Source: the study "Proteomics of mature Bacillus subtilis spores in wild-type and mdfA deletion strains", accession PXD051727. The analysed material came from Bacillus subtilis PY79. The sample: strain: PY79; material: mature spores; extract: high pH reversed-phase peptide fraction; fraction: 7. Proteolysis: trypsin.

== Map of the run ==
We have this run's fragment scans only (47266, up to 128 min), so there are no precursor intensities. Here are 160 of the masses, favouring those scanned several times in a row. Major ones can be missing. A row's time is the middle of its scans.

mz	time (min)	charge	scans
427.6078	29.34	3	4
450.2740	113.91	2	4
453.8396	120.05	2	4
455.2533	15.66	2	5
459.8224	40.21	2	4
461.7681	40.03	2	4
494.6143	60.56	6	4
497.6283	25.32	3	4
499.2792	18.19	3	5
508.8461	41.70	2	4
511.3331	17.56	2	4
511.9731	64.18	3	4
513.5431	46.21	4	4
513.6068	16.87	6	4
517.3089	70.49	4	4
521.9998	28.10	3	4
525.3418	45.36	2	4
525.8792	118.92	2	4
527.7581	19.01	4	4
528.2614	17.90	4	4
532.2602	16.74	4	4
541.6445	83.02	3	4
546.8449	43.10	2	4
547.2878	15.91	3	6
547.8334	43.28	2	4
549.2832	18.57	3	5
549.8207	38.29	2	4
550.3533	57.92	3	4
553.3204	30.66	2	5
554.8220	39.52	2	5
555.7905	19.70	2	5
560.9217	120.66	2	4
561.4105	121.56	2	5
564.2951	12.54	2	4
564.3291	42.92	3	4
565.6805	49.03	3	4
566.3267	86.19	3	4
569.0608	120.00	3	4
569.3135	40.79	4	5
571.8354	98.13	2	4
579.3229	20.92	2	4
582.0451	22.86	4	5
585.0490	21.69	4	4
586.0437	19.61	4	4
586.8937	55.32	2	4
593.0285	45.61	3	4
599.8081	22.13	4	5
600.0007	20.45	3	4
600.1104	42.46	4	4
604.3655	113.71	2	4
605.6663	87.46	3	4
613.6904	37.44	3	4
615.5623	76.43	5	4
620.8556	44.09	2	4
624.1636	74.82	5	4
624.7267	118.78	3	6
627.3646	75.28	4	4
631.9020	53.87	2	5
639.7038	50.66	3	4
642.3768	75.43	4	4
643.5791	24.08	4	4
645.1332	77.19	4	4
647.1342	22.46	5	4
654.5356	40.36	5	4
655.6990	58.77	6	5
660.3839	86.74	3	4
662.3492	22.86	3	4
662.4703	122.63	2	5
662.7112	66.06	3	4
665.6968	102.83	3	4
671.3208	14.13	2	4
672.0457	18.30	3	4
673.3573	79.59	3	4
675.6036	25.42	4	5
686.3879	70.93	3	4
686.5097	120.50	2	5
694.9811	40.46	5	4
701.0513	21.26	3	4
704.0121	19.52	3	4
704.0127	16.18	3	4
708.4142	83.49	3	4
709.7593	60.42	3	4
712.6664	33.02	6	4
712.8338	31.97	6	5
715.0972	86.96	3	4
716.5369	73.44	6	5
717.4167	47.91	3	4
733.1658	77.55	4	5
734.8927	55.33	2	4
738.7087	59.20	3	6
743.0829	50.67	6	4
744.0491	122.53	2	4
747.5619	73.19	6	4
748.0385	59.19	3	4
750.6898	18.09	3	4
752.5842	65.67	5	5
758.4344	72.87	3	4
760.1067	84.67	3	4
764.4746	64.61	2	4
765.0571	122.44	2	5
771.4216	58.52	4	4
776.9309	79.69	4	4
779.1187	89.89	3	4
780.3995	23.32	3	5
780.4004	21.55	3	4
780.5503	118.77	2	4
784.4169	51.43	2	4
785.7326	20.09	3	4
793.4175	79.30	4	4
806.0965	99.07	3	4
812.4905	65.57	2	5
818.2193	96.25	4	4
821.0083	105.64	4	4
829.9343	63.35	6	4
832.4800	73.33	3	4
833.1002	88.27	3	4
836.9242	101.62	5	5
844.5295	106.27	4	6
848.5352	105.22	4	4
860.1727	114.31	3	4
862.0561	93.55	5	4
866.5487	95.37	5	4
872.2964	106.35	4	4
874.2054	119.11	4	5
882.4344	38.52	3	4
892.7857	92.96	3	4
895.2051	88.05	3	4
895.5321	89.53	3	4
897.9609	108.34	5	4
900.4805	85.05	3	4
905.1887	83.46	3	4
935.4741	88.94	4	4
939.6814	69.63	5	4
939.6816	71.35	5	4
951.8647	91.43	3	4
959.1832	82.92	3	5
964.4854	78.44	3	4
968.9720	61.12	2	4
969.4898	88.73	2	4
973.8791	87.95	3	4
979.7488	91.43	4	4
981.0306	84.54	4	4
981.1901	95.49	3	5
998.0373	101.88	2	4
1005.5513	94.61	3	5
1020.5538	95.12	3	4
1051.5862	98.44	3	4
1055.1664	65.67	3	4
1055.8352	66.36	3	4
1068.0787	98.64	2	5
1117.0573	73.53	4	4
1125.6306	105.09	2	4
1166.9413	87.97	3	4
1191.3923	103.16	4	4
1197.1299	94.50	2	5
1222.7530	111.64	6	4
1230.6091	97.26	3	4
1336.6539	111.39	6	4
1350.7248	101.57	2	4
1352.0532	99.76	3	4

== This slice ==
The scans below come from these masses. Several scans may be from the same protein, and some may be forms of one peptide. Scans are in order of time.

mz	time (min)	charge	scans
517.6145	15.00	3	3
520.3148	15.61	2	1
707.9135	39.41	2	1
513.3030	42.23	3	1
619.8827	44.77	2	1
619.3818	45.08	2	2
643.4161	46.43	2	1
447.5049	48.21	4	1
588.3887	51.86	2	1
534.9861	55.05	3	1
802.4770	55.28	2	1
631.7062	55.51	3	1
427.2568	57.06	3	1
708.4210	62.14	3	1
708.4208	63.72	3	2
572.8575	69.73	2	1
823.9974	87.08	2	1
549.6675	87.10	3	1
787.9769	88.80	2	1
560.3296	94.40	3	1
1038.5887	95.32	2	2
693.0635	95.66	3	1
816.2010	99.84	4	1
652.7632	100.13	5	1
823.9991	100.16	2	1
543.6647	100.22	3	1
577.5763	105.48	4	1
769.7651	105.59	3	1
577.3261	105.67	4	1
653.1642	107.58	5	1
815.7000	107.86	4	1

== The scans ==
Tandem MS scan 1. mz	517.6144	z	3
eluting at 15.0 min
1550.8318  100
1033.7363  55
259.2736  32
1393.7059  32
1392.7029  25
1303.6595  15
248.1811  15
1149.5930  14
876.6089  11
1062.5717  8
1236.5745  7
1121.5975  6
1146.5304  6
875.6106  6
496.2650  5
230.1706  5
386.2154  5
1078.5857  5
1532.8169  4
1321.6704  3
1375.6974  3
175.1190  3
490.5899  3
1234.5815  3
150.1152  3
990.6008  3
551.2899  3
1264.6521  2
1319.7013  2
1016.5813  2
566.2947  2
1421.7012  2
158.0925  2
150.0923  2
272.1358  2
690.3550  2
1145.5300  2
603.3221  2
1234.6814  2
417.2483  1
What each peak is: nothing assigned
Hits: none found

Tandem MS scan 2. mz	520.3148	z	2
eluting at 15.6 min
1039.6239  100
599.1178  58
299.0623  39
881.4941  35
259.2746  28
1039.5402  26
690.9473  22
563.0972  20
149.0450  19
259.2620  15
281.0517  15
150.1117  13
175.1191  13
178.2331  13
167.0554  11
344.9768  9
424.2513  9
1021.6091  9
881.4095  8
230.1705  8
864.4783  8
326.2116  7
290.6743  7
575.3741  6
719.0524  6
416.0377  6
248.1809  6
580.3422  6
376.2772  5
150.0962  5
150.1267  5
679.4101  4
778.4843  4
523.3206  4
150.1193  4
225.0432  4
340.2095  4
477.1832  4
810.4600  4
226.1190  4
What each peak is: y1 = 175.1191 | b2 = 424.2513 | b3 = 523.3206 | b4 = 580.3422 | b4^2+ = 290.6743 | b5 = 679.4101 | b5^2+ = 340.2095 | b6 = 778.4843 | precursor = 1039.6239 | intact tag = 230.1705
Hits:
1) [TMT6plex]-GHVGVVSR (0.90)

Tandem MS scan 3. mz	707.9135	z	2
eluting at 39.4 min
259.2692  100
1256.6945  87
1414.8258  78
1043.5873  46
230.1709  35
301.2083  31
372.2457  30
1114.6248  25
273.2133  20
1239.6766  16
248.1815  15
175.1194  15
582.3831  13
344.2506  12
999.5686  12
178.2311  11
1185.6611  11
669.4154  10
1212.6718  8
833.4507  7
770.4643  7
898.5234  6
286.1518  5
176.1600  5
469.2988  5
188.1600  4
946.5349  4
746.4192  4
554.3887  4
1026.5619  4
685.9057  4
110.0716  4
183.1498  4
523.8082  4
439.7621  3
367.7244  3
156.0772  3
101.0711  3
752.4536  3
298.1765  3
What each peak is: y1 = 175.1194 | y6 = 746.4192 | y7 = 833.4507 | y8 = 946.5349 | y9 = 1043.5873 | y10 = 1114.6248 | b1 = 301.2083 | b2 = 372.2457 | b3 = 469.2988 | b4 = 582.3831 | b5 = 669.4154 | b6 = 770.4643 | b7 = 898.5234 | b8 = 999.5686 | y2-NH3 = 286.1518 | y9-NH3 = 1026.5619 | b6-H2O = 752.4536 | a1 = 273.2133 | a2 = 344.2506 | a4 = 554.3887 | precursor = 1414.8258 | internal PIS = 298.1765 | imm. Q = 101.0711 | intact tag = 230.1709
Hits:
1) [TMT6plex]-AAPISTQTLQR (0.99)

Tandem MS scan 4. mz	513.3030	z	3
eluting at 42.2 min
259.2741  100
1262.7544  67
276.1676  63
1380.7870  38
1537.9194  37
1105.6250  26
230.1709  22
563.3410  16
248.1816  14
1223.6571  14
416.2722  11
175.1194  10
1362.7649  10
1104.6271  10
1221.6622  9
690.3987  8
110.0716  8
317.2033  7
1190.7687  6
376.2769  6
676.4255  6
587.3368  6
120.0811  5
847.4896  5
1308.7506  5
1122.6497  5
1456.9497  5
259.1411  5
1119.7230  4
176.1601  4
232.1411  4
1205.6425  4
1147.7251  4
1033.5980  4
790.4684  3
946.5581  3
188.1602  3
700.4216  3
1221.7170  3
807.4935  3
What each peak is: y1 = 175.1194 | y2 = 276.1676 | y7 = 1122.6497 | y8 = 1221.7170 | b1 = 317.2033 | b2 = 416.2722 | b3 = 563.3410 | b4 = 676.4255 | b5 = 790.4684 | b6 = 1147.7251 | b7 = 1262.7544 | y2-NH3 = 259.1411 | y7-NH3 = 1105.6250 | precursor = 1537.9194 | internal NK[TMT6plex]D = 587.3368 | internal INK[TMT6plex]D = 700.4216 | imm. F = 120.0811 | intact tag = 230.1709
Hits:
1) [TMT6plex]-SVFINK[TMT6plex]DTR (0.90)

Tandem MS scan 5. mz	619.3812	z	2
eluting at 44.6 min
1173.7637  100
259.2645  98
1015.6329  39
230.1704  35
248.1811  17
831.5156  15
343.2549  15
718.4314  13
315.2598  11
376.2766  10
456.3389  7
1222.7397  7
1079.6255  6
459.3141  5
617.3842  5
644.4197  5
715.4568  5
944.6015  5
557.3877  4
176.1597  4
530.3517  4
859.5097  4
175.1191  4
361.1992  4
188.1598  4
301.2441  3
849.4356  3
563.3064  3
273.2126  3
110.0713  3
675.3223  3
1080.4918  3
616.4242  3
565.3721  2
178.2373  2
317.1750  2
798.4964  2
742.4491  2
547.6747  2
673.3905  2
What each peak is: y1 = 376.2766 | b1 = 343.2549 | b2 = 456.3389 | b3 = 557.3877 | b4 = 644.4197 | b5 = 715.4568 | y2-CH4SO = 459.3141 | y3-CH4SO = 530.3517 | y4-CH4SO = 617.3842 | y5-CH4SO = 718.4314 | y6-CH4SO = 831.5156 | b6-CH4SO = 798.4964 | a1 = 315.2598 | a4 = 616.4242 | intact tag = 230.1704
Hits:
1) [TMT6plex]-ILTSAM[Oxidation]K[TMT6plex] (0.90)

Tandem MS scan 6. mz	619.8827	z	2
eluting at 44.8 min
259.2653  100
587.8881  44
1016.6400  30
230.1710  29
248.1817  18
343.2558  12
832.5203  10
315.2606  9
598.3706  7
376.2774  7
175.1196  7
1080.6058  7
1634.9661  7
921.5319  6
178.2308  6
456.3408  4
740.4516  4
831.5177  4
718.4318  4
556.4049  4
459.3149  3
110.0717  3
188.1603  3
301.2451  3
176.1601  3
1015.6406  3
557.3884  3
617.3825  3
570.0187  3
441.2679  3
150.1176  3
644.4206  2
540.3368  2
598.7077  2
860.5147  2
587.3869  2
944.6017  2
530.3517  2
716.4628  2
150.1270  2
What each peak is: y1 = 376.2774 | b1 = 343.2558 | b2 = 456.3408 | b3 = 557.3884 | b4 = 644.4206 | y2-CH4SO = 459.3149 | y3-CH4SO = 530.3517 | y4-CH4SO = 617.3825 | y5-CH4SO = 718.4318 | y6-CH4SO = 831.5177 | a1 = 315.2606 | precursor-CH4SO^2+ = 587.3869 | intact tag = 230.1710 | precursor-CH4SO^2+ M+1 = 587.8881 | y6-CH4SO M+1 = 832.5203
Hits:
1) [TMT6plex]-ILTSAM[Oxidation]K[TMT6plex] as its M+1 isotope (0.80)
2) none of these (0.20)

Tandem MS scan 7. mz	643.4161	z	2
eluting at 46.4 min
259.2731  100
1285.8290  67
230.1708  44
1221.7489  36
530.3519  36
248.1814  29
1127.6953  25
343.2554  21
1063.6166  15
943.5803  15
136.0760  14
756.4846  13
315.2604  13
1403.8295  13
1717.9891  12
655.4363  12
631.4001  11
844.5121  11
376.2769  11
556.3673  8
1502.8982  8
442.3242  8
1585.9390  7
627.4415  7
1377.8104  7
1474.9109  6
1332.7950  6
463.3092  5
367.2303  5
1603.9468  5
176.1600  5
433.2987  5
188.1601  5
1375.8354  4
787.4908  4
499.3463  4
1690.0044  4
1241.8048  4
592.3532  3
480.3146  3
What each peak is: y1 = 376.2769 | y2 = 433.2987 | y3 = 530.3519 | y4 = 631.4001 | y6 = 787.4908 | y7 = 844.5121 | y8 = 943.5803 | b1 = 343.2554 | b2 = 442.3242 | b3 = 499.3463 | b4 = 556.3673 | b5 = 655.4363 | b6 = 756.4846 | a1 = 315.2604 | a5 = 627.4415 | precursor = 1285.8290 | intact tag = 230.1708
Hits:
1) [TMT6plex]-IVGGVTPGK[TMT6plex] (0.99)

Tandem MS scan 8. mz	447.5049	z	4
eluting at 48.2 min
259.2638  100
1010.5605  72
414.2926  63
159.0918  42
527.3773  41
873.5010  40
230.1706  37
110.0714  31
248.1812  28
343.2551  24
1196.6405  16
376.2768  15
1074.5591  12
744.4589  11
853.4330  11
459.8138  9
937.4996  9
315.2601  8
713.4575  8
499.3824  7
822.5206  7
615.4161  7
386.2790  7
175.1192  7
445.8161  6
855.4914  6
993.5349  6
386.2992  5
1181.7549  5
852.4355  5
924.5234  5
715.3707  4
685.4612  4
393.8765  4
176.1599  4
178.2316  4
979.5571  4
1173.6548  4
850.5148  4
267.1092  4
What each peak is: y1 = 175.1192 | y5 = 937.4996 | y6 = 1074.5591 | b1 = 343.2551 | b2 = 414.2926 | b3 = 527.3773 | b4 = 713.4575 | b5 = 850.5148 | b6 = 979.5571 | y3-CH4SO = 615.4161 | y4-CH4SO = 744.4589 | y5-CH4SO = 873.5010 | y6-CH4SO = 1010.5605 | y7-CH4SO = 1196.6405 | a1 = 315.2601 | a2 = 386.2992 | a3 = 499.3824 | a4 = 685.4612 | a5 = 822.5206 | imm. H = 110.0714 | imm. W = 159.0918 | intact tag = 230.1706
Hits:
1) [TMT6plex]-LALWHEEM[Oxidation]K[TMT6plex]R (0.99)

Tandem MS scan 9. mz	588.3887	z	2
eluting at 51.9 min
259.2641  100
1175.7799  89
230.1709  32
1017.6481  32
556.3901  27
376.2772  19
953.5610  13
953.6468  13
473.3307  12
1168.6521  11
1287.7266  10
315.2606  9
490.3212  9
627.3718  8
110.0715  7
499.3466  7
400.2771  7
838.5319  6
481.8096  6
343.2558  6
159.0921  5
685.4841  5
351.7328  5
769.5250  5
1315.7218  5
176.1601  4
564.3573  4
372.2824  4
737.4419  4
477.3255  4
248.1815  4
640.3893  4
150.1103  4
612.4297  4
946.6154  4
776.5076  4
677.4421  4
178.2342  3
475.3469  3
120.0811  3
What each peak is: y1 = 376.2772 | y3 = 564.3573 | y4 = 677.4421 | y5 = 776.5076 | b2 = 400.2771 | b3 = 499.3466 | b4 = 612.4297 | a2 = 372.2824 | precursor = 1175.7799 | intact tag = 230.1709
Hits:
1) [TMT6plex]-GLVLTSK[TMT6plex] (0.70)
2) none of these (0.30)

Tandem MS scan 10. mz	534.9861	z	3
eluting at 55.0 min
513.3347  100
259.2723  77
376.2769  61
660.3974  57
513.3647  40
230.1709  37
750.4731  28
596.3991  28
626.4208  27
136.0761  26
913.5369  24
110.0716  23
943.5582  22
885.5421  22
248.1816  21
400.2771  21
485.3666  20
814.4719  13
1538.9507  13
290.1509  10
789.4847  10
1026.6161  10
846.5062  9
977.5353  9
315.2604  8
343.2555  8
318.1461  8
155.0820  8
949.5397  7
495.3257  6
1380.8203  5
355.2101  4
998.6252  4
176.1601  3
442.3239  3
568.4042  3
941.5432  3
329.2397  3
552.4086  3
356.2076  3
What each peak is: y1 = 376.2769 | y2 = 513.3347 | y3 = 626.4208 | y4 = 789.4847 | y5 = 846.5062 | y6 = 943.5582 | b1 = 343.2555 | b2 = 400.2771 | b3 = 513.3647 | b4 = 660.3974 | b6 = 814.4719 | b7 = 977.5353 | y2-H2O = 495.3257 | b4-CH4SO = 596.3991 | b6-CH4SO = 750.4731 | b7-CH4SO = 913.5369 | b8-CH4SO = 1026.6161 | a1 = 315.2604 | a3 = 485.3666 | a7 = 949.5397 | internal PG = 155.0820 | internal PGY = 318.1461 | imm. H = 110.0716 | imm. Y = 136.0761 | intact tag = 230.1709
Hits:
1) [TMT6plex]-IGIM[Oxidation]PGYIHK[TMT6plex] (0.99)

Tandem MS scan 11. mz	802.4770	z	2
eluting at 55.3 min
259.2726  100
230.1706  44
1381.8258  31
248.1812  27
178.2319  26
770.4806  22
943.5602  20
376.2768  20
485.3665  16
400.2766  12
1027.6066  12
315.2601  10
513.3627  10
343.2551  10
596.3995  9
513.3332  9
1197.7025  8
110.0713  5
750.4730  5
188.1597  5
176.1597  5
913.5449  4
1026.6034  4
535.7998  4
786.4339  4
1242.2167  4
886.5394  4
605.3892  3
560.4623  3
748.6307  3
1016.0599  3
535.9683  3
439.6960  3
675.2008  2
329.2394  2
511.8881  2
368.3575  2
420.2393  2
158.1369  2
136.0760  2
What each peak is: y1 = 376.2768 | y2 = 513.3332 | y6 = 943.5602 | b1 = 343.2551 | b2 = 400.2766 | b3 = 513.3627 | b4-CH4SO = 596.3995 | b6-CH4SO = 750.4730 | a1 = 315.2601 | a3 = 485.3665 | imm. H = 110.0713 | imm. Y = 136.0760 | intact tag = 230.1706
Hits:
1) [TMT6plex]-IGIM[Oxidation]PGYIHK[TMT6plex] as its M+1 isotope (0.98)

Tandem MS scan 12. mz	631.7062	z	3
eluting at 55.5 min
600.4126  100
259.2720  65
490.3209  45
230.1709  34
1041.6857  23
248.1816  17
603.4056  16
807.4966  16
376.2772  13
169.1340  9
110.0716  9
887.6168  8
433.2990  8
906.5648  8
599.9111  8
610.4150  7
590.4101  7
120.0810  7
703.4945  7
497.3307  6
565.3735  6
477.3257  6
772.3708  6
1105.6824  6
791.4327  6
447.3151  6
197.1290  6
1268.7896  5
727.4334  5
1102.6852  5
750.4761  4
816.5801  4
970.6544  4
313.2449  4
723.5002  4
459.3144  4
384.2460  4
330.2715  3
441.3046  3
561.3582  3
What each peak is: y1 = 376.2772 | y2 = 433.2990 | y3 = 490.3209 | y4 = 603.4056 | y5 = 750.4761 | y6 = 807.4966 | y7 = 906.5648 | y9 = 1102.6852 | b5 = 791.4327 | b5-CH4SO = 727.4334 | imm. F = 120.0810 | intact tag = 230.1709
Hits:
1) ANM[Oxidation]TK[TMT6plex]PVVGFIGGK[TMT6plex] (0.99)

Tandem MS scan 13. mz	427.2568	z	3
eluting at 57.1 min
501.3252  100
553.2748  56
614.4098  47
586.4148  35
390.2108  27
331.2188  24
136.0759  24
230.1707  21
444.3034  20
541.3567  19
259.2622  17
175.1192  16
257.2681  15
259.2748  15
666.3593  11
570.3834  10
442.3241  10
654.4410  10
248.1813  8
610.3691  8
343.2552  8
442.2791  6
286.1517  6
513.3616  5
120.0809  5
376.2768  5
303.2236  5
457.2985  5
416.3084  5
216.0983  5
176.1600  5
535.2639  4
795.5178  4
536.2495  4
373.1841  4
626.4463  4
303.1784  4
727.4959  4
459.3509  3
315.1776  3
What each peak is: y1 = 175.1192 | y2 = 303.1784 | y3 = 390.2108 | y4 = 553.2748 | y5 = 666.3593 | b1 = 331.2188 | b2 = 444.3034 | b3 = 501.3252 | b4 = 614.4098 | b5 = 727.4959 | y2-NH3 = 286.1517 | y3-NH3 = 373.1841 | y4-H2O = 535.2639 | y4-NH3 = 536.2495 | a1 = 303.2236 | a2 = 416.3084 | a4 = 586.4148 | internal SQ = 216.0983 | imm. Y = 136.0759 | intact tag = 230.1707
Hits:
1) [TMT6plex]-TLGLIYSQR (0.99)

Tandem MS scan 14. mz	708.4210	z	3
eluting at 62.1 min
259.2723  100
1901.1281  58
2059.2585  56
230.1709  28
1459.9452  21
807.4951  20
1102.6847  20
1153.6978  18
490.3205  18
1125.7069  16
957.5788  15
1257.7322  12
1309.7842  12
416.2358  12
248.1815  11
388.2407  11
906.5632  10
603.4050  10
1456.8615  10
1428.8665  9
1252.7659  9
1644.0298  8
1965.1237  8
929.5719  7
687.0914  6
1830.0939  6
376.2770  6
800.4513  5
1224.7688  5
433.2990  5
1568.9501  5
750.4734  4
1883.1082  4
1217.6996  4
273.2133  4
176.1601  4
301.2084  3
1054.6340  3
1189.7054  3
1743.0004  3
Relative to scan 12, this peptide measures about 230.14 Da heavier. The peaks in common include that scan's y1, y2, y3, y4, y5, y6, y7 and y9.
What each peak is: y1 = 376.2770 | y2 = 433.2990 | y3 = 490.3205 | y4 = 603.4050 | y5 = 750.4734 | y6 = 807.4951 | y7 = 906.5632 | y9 = 1102.6847 | y10 = 1459.9452 | b1 = 301.2084 | b2 = 416.2358 | b7 = 1217.6996 | y12-CH4SO = 1644.0298 | b5-CH4SO = 957.5788 | b6-CH4SO = 1054.6340 | b7-CH4SO = 1153.6978 | b8-CH4SO = 1252.7659 | b9-CH4SO = 1309.7842 | b10-CH4SO = 1456.8615 | a1 = 273.2133 | a2 = 388.2407 | a7 = 1189.7054 | precursor-CH4SO^3+ = 687.0914 | intact tag = 230.1709
Hits:
1) [TMT6plex]-AN[Deamidated]M[Oxidation]TK[TMT6plex]PVVGFIGGK[TMT6plex] (0.99)

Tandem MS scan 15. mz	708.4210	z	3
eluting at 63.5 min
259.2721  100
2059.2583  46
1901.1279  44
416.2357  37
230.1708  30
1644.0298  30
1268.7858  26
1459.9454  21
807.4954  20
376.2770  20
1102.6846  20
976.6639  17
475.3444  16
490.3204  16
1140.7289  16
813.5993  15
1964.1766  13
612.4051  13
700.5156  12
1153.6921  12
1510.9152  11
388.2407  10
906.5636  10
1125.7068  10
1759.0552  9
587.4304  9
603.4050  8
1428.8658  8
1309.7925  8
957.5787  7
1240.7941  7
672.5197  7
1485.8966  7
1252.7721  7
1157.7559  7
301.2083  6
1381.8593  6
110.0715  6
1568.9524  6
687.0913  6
The same precursor as scan 14. Shared peaks include scan 14's b2, y1, y3, y4, y6, y7, y9 and y10.
What each peak is: y1 = 376.2770 | y3 = 490.3204 | y4 = 603.4050 | y6 = 807.4954 | y7 = 906.5636 | y9 = 1102.6846 | y10 = 1459.9454 | b1 = 301.2083 | b2 = 416.2357 | y12-CH4SO = 1644.0298 | y13-CH4SO = 1759.0552 | b5-CH4SO = 957.5787 | b8-CH4SO = 1252.7721 | b9-CH4SO = 1309.7925 | a2 = 388.2407 | precursor-CH4SO^3+ = 687.0913 | intact tag = 230.1708
Hits:
1) [TMT6plex]-AN[Deamidated]M[Oxidation]TK[TMT6plex]PVVGFIGGK[TMT6plex] (0.99)

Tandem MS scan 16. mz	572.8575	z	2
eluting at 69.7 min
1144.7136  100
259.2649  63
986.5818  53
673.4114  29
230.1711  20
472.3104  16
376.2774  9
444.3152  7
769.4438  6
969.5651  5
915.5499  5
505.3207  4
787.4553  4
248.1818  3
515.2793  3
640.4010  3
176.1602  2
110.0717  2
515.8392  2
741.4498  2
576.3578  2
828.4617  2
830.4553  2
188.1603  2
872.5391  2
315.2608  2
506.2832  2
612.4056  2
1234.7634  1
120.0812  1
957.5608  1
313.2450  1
What each peak is: nothing assigned
Hits: no reliable match

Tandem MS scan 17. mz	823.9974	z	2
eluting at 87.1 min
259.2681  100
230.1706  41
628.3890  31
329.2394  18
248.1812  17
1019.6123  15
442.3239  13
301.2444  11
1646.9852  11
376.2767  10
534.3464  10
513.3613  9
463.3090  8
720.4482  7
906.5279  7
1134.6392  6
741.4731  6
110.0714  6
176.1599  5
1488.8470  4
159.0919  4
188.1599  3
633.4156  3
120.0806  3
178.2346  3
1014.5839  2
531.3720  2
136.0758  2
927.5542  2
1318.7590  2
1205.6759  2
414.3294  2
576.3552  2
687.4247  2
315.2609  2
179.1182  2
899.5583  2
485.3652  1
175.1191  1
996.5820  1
What each peak is: y1 = 376.2767 | y2 = 463.3090 | y3 = 534.3464 | y4 = 633.4156 | y5 = 720.4482 | y6 = 906.5279 | y7 = 1019.6123 | y8 = 1134.6392 | y9 = 1205.6759 | y10 = 1318.7590 | b1 = 329.2394 | b2 = 442.3239 | b3 = 513.3613 | b4 = 628.3890 | b5 = 741.4731 | b6 = 927.5542 | b7 = 1014.5839 | b7-H2O = 996.5820 | a1 = 301.2444 | a2 = 414.3294 | a3 = 485.3652 | a6 = 899.5583 | precursor = 1646.9852 | imm. W = 159.0919 | intact tag = 230.1706
Hits:
1) [TMT6plex]-VLADLWSVASK[TMT6plex] (0.99)

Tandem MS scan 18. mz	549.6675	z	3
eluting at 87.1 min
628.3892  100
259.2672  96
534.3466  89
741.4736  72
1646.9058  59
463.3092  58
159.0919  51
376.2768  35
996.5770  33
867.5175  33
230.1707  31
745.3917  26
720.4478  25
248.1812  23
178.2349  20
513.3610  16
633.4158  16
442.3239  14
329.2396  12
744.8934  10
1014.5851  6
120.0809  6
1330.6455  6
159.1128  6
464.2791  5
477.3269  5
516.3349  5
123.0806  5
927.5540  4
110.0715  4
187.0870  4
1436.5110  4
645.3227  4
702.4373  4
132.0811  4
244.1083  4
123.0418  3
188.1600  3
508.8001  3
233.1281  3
The same neutral mass as scan 17, at another charge and at about the same time. The peaks in common include that scan's b5, b6, b7, y1, y2, y3, y4 and y5.
What each peak is: y1 = 376.2768 | y2 = 463.3092 | y3 = 534.3466 | y4 = 633.4158 | y5 = 720.4478 | b1 = 329.2396 | b2 = 442.3239 | b3 = 513.3610 | b4 = 628.3892 | b5 = 741.4736 | b6 = 927.5540 | b7 = 1014.5851 | y3-H2O = 516.3349 | y5-H2O = 702.4373 | b7-H2O = 996.5770 | imm. W = 159.0919 | intact tag = 230.1707
Hits:
1) [TMT6plex]-VLADLWSVASK[TMT6plex] (0.99)

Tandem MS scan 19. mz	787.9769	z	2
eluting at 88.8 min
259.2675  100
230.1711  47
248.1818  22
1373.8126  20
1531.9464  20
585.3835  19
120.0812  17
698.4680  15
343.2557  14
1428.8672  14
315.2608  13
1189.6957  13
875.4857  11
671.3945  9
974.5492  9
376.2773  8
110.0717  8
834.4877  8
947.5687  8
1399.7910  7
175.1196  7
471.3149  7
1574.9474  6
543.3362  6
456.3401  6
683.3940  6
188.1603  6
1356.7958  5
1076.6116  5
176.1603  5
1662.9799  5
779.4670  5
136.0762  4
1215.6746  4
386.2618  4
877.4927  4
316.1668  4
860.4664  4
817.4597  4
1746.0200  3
What each peak is: y1 = 175.1196 | y5 = 877.4927 | b1 = 343.2557 | b2 = 456.3401 | b3 = 585.3835 | b4 = 698.4680 | y5-NH3 = 860.4664 | y8-NH3 = 1215.6746 | a1 = 315.2608 | precursor-NH3^2+ = 779.4670 | intact tag = 230.1711
Hits:
1) [TMT6plex]-ILEIEK[TMT6plex]DTR (0.98)

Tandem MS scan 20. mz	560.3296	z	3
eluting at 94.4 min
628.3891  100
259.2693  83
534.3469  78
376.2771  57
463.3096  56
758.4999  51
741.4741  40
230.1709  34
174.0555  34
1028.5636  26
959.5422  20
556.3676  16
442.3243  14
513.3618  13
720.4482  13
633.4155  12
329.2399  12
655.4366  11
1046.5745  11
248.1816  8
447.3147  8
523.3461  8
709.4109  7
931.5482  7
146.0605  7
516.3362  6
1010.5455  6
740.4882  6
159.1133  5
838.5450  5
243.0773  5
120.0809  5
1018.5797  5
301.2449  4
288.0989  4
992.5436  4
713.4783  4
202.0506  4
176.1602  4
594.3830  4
Against scan 18, the neutral mass is about 31.99 Da heavier. Shared peaks include that scan's b3, b4, b5, y1, y2, y3, y4 and y5. Shifted by that mass: scan 18's b6 to 959.5422, b7 to 1046.5745.
What each peak is: y1 = 376.2771 | y2 = 463.3096 | y3 = 534.3469 | y4 = 633.4155 | y5 = 720.4482 | b1 = 329.2399 | b2 = 442.3243 | b3 = 513.3618 | b4 = 628.3891 | b5 = 741.4741 | b6 = 959.5422 | b7 = 1046.5745 | y3-H2O = 516.3362 | b7-H2O = 1028.5636 | a1 = 301.2449 | a5 = 713.4783 | a6 = 931.5482 | a7 = 1018.5797 | intact tag = 230.1709
Hits:
1) [TMT6plex]-VLADLW[Dioxidation]SVASK[TMT6plex] (0.90)

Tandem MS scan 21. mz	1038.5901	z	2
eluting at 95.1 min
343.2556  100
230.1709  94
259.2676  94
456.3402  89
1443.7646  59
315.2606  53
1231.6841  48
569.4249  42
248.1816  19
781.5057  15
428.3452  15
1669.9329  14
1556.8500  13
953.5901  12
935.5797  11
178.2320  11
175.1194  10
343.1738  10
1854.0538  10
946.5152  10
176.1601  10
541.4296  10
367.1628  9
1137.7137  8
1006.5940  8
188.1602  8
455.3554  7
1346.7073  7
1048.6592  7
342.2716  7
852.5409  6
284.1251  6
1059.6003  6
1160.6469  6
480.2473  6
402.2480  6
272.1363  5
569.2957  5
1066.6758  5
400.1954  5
What each peak is: y1 = 175.1194 | y3 = 402.2480 | b1 = 343.2556 | b2 = 456.3402 | b3 = 569.4249 | b5 = 781.5057 | b6 = 852.5409 | b7 = 953.5901 | b8 = 1066.6758 | b9 = 1137.7137 | y2-NH3 = 272.1363 | y8-CH4SO = 946.5152 | y9-CH4SO = 1059.6003 | y10-CH4SO = 1160.6469 | y11-CH4SO = 1231.6841 | y12-CH4SO = 1346.7073 | y13-CH4SO = 1443.7646 | y14-CH4SO = 1556.8500 | y15-CH4SO = 1669.9329 | b7-H2O = 935.5797 | b8-H2O = 1048.6592 | a1 = 315.2606 | a2 = 428.3452 | a3 = 541.4296 | precursor-CH4SO^2+ = 1006.5940 | internal PDA = 284.1251 | internal PDATIA = 569.2957 | intact tag = 230.1709
Hits:
1) [TMT6plex]-IILPDATIALNYM[Oxidation]LNR (0.99)

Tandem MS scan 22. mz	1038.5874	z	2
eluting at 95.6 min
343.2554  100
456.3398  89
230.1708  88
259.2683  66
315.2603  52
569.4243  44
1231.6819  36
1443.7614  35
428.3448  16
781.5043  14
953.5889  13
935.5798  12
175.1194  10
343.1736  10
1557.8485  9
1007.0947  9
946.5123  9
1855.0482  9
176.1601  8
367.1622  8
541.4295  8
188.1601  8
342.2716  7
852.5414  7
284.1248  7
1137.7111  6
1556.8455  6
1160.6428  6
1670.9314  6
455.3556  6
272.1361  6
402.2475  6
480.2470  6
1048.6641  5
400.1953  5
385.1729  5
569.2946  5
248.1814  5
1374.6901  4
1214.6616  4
The same precursor as scan 21. Shared peaks include that scan's b2, b3, b5, b6, b7, b9, y1 and y3.
What each peak is: y1 = 175.1194 | y3 = 402.2475 | b1 = 343.2554 | b2 = 456.3398 | b3 = 569.4243 | b5 = 781.5043 | b6 = 852.5414 | b7 = 953.5889 | b9 = 1137.7111 | y2-NH3 = 272.1361 | y8-CH4SO = 946.5123 | y10-CH4SO = 1160.6428 | y11-CH4SO = 1231.6819 | y13-CH4SO = 1443.7614 | y14-CH4SO = 1556.8455 | b7-H2O = 935.5798 | b8-H2O = 1048.6641 | a1 = 315.2603 | a2 = 428.3448 | a3 = 541.4295 | internal PDA = 284.1248 | internal PDAT = 385.1729 | internal PDATIA = 569.2946 | intact tag = 230.1708 | y14-CH4SO M+1 = 1557.8485
Hits:
1) [TMT6plex]-IILPDATIALNYM[Oxidation]LNR (0.99)

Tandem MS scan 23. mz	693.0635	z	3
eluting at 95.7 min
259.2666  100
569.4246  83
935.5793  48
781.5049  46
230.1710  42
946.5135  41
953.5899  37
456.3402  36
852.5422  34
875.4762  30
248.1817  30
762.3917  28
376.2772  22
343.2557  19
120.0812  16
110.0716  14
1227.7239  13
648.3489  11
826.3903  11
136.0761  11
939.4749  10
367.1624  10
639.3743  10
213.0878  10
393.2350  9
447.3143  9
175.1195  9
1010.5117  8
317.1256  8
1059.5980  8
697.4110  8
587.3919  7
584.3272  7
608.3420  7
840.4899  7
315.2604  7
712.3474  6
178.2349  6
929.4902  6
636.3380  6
What each peak is: y1 = 175.1195 | y5 = 712.3474 | y6 = 826.3903 | y7 = 939.4749 | y8 = 1010.5117 | y11^2+ = 648.3489 | b1 = 343.2557 | b2 = 456.3402 | b3 = 569.4246 | b5 = 781.5049 | b6 = 852.5422 | b7 = 953.5899 | y6-CH4SO = 762.3917 | y7-CH4SO = 875.4762 | y8-CH4SO = 946.5135 | y9-CH4SO = 1059.5980 | b7-H2O = 935.5793 | a1 = 315.2604 | internal PD = 213.0878 | imm. Y = 136.0761 | intact tag = 230.1710
Hits:
1) [TMT6plex]-IILPDATIALNYM[Oxidation]LNR as its M+1 isotope (0.99)

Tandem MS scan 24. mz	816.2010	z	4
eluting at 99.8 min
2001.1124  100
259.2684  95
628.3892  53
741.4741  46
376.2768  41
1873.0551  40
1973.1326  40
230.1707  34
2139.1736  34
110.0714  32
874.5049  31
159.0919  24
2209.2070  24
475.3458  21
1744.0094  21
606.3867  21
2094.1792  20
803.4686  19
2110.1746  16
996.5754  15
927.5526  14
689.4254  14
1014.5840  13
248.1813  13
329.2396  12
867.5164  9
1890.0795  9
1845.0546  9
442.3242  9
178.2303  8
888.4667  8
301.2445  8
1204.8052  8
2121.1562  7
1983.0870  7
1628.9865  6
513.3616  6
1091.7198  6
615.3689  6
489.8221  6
What each peak is: y1 = 376.2768 | y2 = 475.3458 | y3 = 606.3867 | b1 = 329.2396 | b2 = 442.3242 | b3 = 513.3616 | b4 = 628.3892 | b5 = 741.4741 | b6 = 927.5526 | b7 = 1014.5840 | b11 = 1628.9865 | b12 = 1744.0094 | b13 = 1873.0551 | b14 = 2001.1124 | b16 = 2209.2070 | y4-CH4SO = 689.4254 | y5-CH4SO = 803.4686 | y6-CH4SO = 874.5049 | b7-H2O = 996.5754 | b14-H2O = 1983.0870 | b15-NH3 = 2121.1562 | a1 = 301.2445 | a13 = 1845.0546 | imm. H = 110.0714 | imm. W = 159.0919 | intact tag = 230.1707
Hits:
1) [TMT6plex]-VLADLWSVASK[TMT6plex]DEQHAIANM[Oxidation]MVK[TMT6plex] as its M+2 isotope (0.95)

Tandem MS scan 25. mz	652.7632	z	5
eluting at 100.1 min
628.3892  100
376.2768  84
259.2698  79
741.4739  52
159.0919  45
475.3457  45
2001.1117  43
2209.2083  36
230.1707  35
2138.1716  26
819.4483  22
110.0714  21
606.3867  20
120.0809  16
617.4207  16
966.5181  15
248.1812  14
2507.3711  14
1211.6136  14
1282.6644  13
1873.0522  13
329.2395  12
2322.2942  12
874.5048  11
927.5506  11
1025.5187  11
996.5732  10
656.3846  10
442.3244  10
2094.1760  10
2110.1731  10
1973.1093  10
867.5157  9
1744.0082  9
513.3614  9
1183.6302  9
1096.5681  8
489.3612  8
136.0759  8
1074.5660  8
Compared with scan 18, this peptide measures about 1612.80 Da heavier. The peaks in common include that scan's b1, b2, b3, b4, b5, b6 and y1.
What each peak is: y1 = 376.2768 | y2 = 475.3457 | y3 = 606.3867 | b1 = 329.2395 | b2 = 442.3244 | b3 = 513.3614 | b4 = 628.3892 | b5 = 741.4739 | b6 = 927.5506 | b12 = 1744.0082 | b13 = 1873.0522 | b14 = 2001.1117 | b15 = 2138.1716 | b16 = 2209.2083 | b17 = 2322.2942 | b19 = 2507.3711 | y6-CH4SO = 874.5048 | b7-H2O = 996.5732 | a14 = 1973.1093 | a15 = 2110.1731 | imm. H = 110.0714 | imm. W = 159.0919 | intact tag = 230.1707
Hits:
1) [TMT6plex]-VLADLWSVASK[TMT6plex]DEQHAIANM[Oxidation]MVK[TMT6plex] (0.98)

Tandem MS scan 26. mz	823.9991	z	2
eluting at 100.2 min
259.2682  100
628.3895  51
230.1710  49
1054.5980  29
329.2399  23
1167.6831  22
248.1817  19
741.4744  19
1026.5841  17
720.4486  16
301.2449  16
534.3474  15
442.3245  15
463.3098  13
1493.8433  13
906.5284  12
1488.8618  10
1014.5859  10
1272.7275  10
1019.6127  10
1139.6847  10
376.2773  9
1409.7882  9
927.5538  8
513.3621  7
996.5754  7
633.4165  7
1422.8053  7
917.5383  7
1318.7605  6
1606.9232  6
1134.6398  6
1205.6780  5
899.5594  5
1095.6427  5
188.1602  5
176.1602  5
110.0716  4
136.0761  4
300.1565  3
Same neutral mass as scan 18, at another charge, but 13 min later. Recurring here: scan 18's b5, b6, b7, y1, y2, y3, y4 and y5.
What each peak is: y1 = 376.2773 | y2 = 463.3098 | y3 = 534.3474 | y4 = 633.4165 | y5 = 720.4486 | y6 = 906.5284 | y7 = 1019.6127 | y8 = 1134.6398 | y9 = 1205.6780 | y10 = 1318.7605 | b1 = 329.2399 | b2 = 442.3245 | b3 = 513.3621 | b4 = 628.3895 | b5 = 741.4744 | b6 = 927.5538 | b7 = 1014.5859 | b7-H2O = 996.5754 | b8-H2O = 1095.6427 | a1 = 301.2449 | a6 = 899.5594 | internal LAD = 300.1565 | intact tag = 230.1710
Hits:
1) [TMT6plex]-VLADLWSVASK[TMT6plex] (0.99)

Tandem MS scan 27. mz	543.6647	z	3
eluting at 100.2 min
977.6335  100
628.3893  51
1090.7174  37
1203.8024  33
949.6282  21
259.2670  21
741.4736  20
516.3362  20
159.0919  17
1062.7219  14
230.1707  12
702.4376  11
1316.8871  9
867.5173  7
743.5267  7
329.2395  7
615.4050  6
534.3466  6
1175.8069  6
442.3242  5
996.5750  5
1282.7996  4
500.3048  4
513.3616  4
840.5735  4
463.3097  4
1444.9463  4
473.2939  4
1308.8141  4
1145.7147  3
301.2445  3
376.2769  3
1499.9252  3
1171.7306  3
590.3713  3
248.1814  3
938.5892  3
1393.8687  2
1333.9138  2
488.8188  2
What each peak is: nothing assigned
Hits: no peptide assigned

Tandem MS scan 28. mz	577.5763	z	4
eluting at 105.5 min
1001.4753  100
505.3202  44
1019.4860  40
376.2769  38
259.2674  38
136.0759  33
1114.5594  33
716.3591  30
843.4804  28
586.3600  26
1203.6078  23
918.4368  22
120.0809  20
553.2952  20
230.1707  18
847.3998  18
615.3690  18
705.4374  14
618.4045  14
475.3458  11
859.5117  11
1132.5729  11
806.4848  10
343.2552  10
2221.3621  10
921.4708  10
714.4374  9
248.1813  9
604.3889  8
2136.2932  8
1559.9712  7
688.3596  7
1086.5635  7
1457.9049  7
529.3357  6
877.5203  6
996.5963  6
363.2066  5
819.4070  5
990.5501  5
What each peak is: y1 = 376.2769 | y2 = 505.3202 | y3 = 618.4045 | y4 = 705.4374 | y5 = 806.4848 | y6 = 877.5203 | b3 = 553.2952 | b4 = 716.3591 | b5 = 847.3998 | b6 = 918.4368 | b7 = 1019.4860 | b8 = 1132.5729 | b9 = 1203.6078 | y6-H2O = 859.5117 | b7-H2O = 1001.4753 | b8-H2O = 1114.5594 | a4 = 688.3596 | a5 = 819.4070 | imm. Y = 136.0759 | intact tag = 230.1707
Hits:
1) [TMT6plex]-HADYMATLALIATSIEK[TMT6plex] as its M+1 isotope (0.99)

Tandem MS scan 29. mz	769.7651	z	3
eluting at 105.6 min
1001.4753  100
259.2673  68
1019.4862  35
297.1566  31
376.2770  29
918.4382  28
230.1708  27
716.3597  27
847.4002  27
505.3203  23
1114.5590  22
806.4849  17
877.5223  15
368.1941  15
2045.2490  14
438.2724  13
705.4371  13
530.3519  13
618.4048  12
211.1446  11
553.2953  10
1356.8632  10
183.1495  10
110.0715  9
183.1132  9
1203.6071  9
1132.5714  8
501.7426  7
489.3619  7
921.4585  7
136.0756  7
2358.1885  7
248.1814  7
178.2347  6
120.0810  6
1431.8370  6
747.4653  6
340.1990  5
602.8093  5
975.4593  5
What each peak is: y1 = 376.2770 | y2 = 505.3203 | y3 = 618.4048 | y4 = 705.4371 | y5 = 806.4849 | y6 = 877.5223 | b2 = 438.2724 | b3 = 553.2953 | b4 = 716.3597 | b5 = 847.4002 | b6 = 918.4382 | b7 = 1019.4862 | b8 = 1132.5714 | b9 = 1203.6071 | b7-H2O = 1001.4753 | b8-H2O = 1114.5590 | imm. H = 110.0715 | imm. Y = 136.0756 | intact tag = 230.1708
Hits:
1) [TMT6plex]-HADYMATLALIATSIEK[TMT6plex] as its M+1 isotope (0.99)

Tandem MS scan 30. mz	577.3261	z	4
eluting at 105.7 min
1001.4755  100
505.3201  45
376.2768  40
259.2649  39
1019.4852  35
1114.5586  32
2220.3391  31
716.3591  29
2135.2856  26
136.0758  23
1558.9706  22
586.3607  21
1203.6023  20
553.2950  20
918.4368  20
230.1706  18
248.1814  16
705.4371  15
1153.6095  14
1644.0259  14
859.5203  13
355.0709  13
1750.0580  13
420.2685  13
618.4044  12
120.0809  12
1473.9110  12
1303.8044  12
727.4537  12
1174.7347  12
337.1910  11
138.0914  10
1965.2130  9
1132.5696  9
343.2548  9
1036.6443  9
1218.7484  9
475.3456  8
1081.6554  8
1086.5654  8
What each peak is: y1 = 376.2768 | y2 = 505.3201 | y3 = 618.4044 | y4 = 705.4371 | y9 = 1174.7347 | b3 = 553.2950 | b4 = 716.3591 | b6 = 918.4368 | b7 = 1019.4852 | b8 = 1132.5696 | b9 = 1203.6023 | b7-H2O = 1001.4755 | b8-H2O = 1114.5586 | imm. Y = 136.0758 | intact tag = 230.1706
Hits:
1) [TMT6plex]-HADYMATLALIATSIEK[TMT6plex] (0.99)

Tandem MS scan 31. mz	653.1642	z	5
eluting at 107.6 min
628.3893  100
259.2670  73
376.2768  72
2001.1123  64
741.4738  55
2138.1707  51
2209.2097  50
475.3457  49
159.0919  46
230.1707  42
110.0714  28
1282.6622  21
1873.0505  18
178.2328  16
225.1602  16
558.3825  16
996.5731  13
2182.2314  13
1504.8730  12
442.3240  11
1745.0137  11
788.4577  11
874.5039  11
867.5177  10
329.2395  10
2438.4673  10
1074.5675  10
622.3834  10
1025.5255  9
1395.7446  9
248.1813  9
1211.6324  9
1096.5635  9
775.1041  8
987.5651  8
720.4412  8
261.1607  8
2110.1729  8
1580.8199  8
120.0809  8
What each peak is: y1 = 376.2768 | y2 = 475.3457 | y3 = 622.3834 | b1 = 329.2395 | b2 = 442.3240 | b4 = 628.3893 | b5 = 741.4738 | b13 = 1873.0505 | b14 = 2001.1123 | b15 = 2138.1707 | b16 = 2209.2097 | y3-CH4SO = 558.3825 | y6-CH4SO = 874.5039 | b7-H2O = 996.5731 | a15 = 2110.1729 | imm. H = 110.0714 | imm. W = 159.0919 | intact tag = 230.1707
Hits:
1) [TMT6plex]-VLADLWSVASK[TMT6plex]DEQHAIANMM[Oxidation]VK[TMT6plex] as its M+2 isotope (0.80)
2) [TMT6plex]-VLADLWSVASK[TMT6plex]DEQHAIANM[Oxidation]MVK[TMT6plex] as its M+2 isotope (0.15)
Positional isomers that this scan does not fully resolve.

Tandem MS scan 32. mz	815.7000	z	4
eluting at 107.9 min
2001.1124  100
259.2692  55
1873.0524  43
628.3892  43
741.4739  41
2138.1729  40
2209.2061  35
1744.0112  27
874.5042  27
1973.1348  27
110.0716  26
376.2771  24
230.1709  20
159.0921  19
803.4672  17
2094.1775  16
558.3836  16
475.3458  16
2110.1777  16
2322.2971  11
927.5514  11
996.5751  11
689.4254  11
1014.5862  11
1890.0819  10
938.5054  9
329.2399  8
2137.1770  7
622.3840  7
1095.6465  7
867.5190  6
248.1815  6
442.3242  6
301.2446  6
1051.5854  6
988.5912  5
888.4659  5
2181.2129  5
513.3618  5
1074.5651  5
The same neutral mass as scan 25, at another charge, but 8 min later. A modification may sit on another residue here, which would move the fragments between the two sites. The peaks in common include scan 25's b12, b13, b14, b15, b16, b17, y1 and y2.
What each peak is: y1 = 376.2771 | y2 = 475.3458 | y3 = 622.3840 | y6 = 938.5054 | y7 = 1051.5854 | b1 = 329.2399 | b2 = 442.3242 | b3 = 513.3618 | b4 = 628.3892 | b5 = 741.4739 | b6 = 927.5514 | b7 = 1014.5862 | b12 = 1744.0112 | b13 = 1873.0524 | b14 = 2001.1124 | b15 = 2138.1729 | b16 = 2209.2061 | b17 = 2322.2971 | y3-CH4SO = 558.3836 | y4-CH4SO = 689.4254 | y5-CH4SO = 803.4672 | y6-CH4SO = 874.5042 | b7-H2O = 996.5751 | b8-H2O = 1095.6465 | a1 = 301.2446 | a15 = 2110.1777 | a16 = 2181.2129 | imm. H = 110.0716 | imm. W = 159.0921 | intact tag = 230.1709
Hits:
1) [TMT6plex]-VLADLWSVASK[TMT6plex]DEQHAIANMM[Oxidation]VK[TMT6plex] (0.90)
2) [TMT6plex]-VLADLWSVASK[TMT6plex]DEQHAIANM[Oxidation]MVK[TMT6plex] (0.05)
Positional isomers that this scan does not fully resolve.

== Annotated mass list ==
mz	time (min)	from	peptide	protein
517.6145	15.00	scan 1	unassigned	-
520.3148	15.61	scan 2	[TMT6plex]-GHVGVVSR	sucD
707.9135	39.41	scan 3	[TMT6plex]-AAPISTQTLQR	purB
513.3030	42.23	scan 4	[TMT6plex]-SVFINK[TMT6plex]DTR	sucD
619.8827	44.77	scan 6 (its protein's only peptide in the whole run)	[TMT6plex]-ILTSAM[Oxidation]K[TMT6plex] as its M+1 isotope (uncertain)	yjkA, if the peptide is right (rests on one peptide)
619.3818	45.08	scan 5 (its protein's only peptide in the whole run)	[TMT6plex]-ILTSAM[Oxidation]K[TMT6plex]	yjkA (rests on one peptide)
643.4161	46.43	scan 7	[TMT6plex]-IVGGVTPGK[TMT6plex]	sucD
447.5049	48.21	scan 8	[TMT6plex]-LALWHEEM[Oxidation]K[TMT6plex]R	purB
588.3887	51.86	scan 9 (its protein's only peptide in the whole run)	[TMT6plex]-GLVLTSK[TMT6plex] (uncertain)	mntR, if the peptide is right (rests on one peptide)
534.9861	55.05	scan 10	[TMT6plex]-IGIM[Oxidation]PGYIHK[TMT6plex]	sucD
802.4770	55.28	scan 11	[TMT6plex]-IGIM[Oxidation]PGYIHK[TMT6plex] as its M+1 isotope	sucD
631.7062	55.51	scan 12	ANM[Oxidation]TK[TMT6plex]PVVGFIGGK[TMT6plex]	sucD
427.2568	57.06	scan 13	[TMT6plex]-TLGLIYSQR	purB
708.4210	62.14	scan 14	[TMT6plex]-AN[Deamidated]M[Oxidation]TK[TMT6plex]PVVGFIGGK[TMT6plex]	sucD
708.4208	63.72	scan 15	[TMT6plex]-AN[Deamidated]M[Oxidation]TK[TMT6plex]PVVGFIGGK[TMT6plex]	sucD
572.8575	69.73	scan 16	unassigned	-
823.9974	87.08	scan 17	[TMT6plex]-VLADLWSVASK[TMT6plex]	ymfJ
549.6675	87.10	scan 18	[TMT6plex]-VLADLWSVASK[TMT6plex]	ymfJ
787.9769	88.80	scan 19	[TMT6plex]-ILEIEK[TMT6plex]DTR	purB
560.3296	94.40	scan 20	[TMT6plex]-VLADLW[Dioxidation]SVASK[TMT6plex]	ymfJ
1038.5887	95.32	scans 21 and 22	[TMT6plex]-IILPDATIALNYM[Oxidation]LNR	purB
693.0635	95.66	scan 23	[TMT6plex]-IILPDATIALNYM[Oxidation]LNR as its M+1 isotope	purB
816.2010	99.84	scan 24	[TMT6plex]-VLADLWSVASK[TMT6plex]DEQHAIANM[Oxidation]MVK[TMT6plex] as its M+2 isotope	ymfJ
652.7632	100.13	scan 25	[TMT6plex]-VLADLWSVASK[TMT6plex]DEQHAIANM[Oxidation]MVK[TMT6plex]	ymfJ
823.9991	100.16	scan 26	[TMT6plex]-VLADLWSVASK[TMT6plex]	ymfJ
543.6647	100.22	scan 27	unassigned	-
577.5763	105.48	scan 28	[TMT6plex]-HADYMATLALIATSIEK[TMT6plex] as its M+1 isotope	purB
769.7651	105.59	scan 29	[TMT6plex]-HADYMATLALIATSIEK[TMT6plex] as its M+1 isotope	purB
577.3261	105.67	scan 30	[TMT6plex]-HADYMATLALIATSIEK[TMT6plex]	purB
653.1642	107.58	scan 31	[TMT6plex]-VLADLWSVASK[TMT6plex]DEQHAIANMM[Oxidation]VK[TMT6plex] as its M+2 isotope (site uncertain)	ymfJ
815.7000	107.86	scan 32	[TMT6plex]-VLADLWSVASK[TMT6plex]DEQHAIANMM[Oxidation]VK[TMT6plex] (site uncertain)	ymfJ

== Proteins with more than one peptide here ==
- Scans 2, 4, 7, 10, 11, 12, 14 and 15: 5 peptides of Succinate--CoA ligase [ADP-forming] subunit alpha (sucD, P80865). These scans cover residues 2-10, 35-43, 135-144, 146-153 and 224-237 of its 300 residues.
- Scans 3, 8, 13, 19, 21, 22, 23, 28, 29 and 30: 6 peptides of Adenylosuccinate lyase (purB, P12047). These scans cover residues 59-67, 154-163, 206-216, 219-235, 311-326 and 348-356 of its 431 residues.
- Scans 17, 18, 20, 24, 25, 26, 31 and 32: 2 peptides of Uncharacterized protein YmfJ (ymfJ, O31768). These scans cover residues 55-77 of its 85 residues.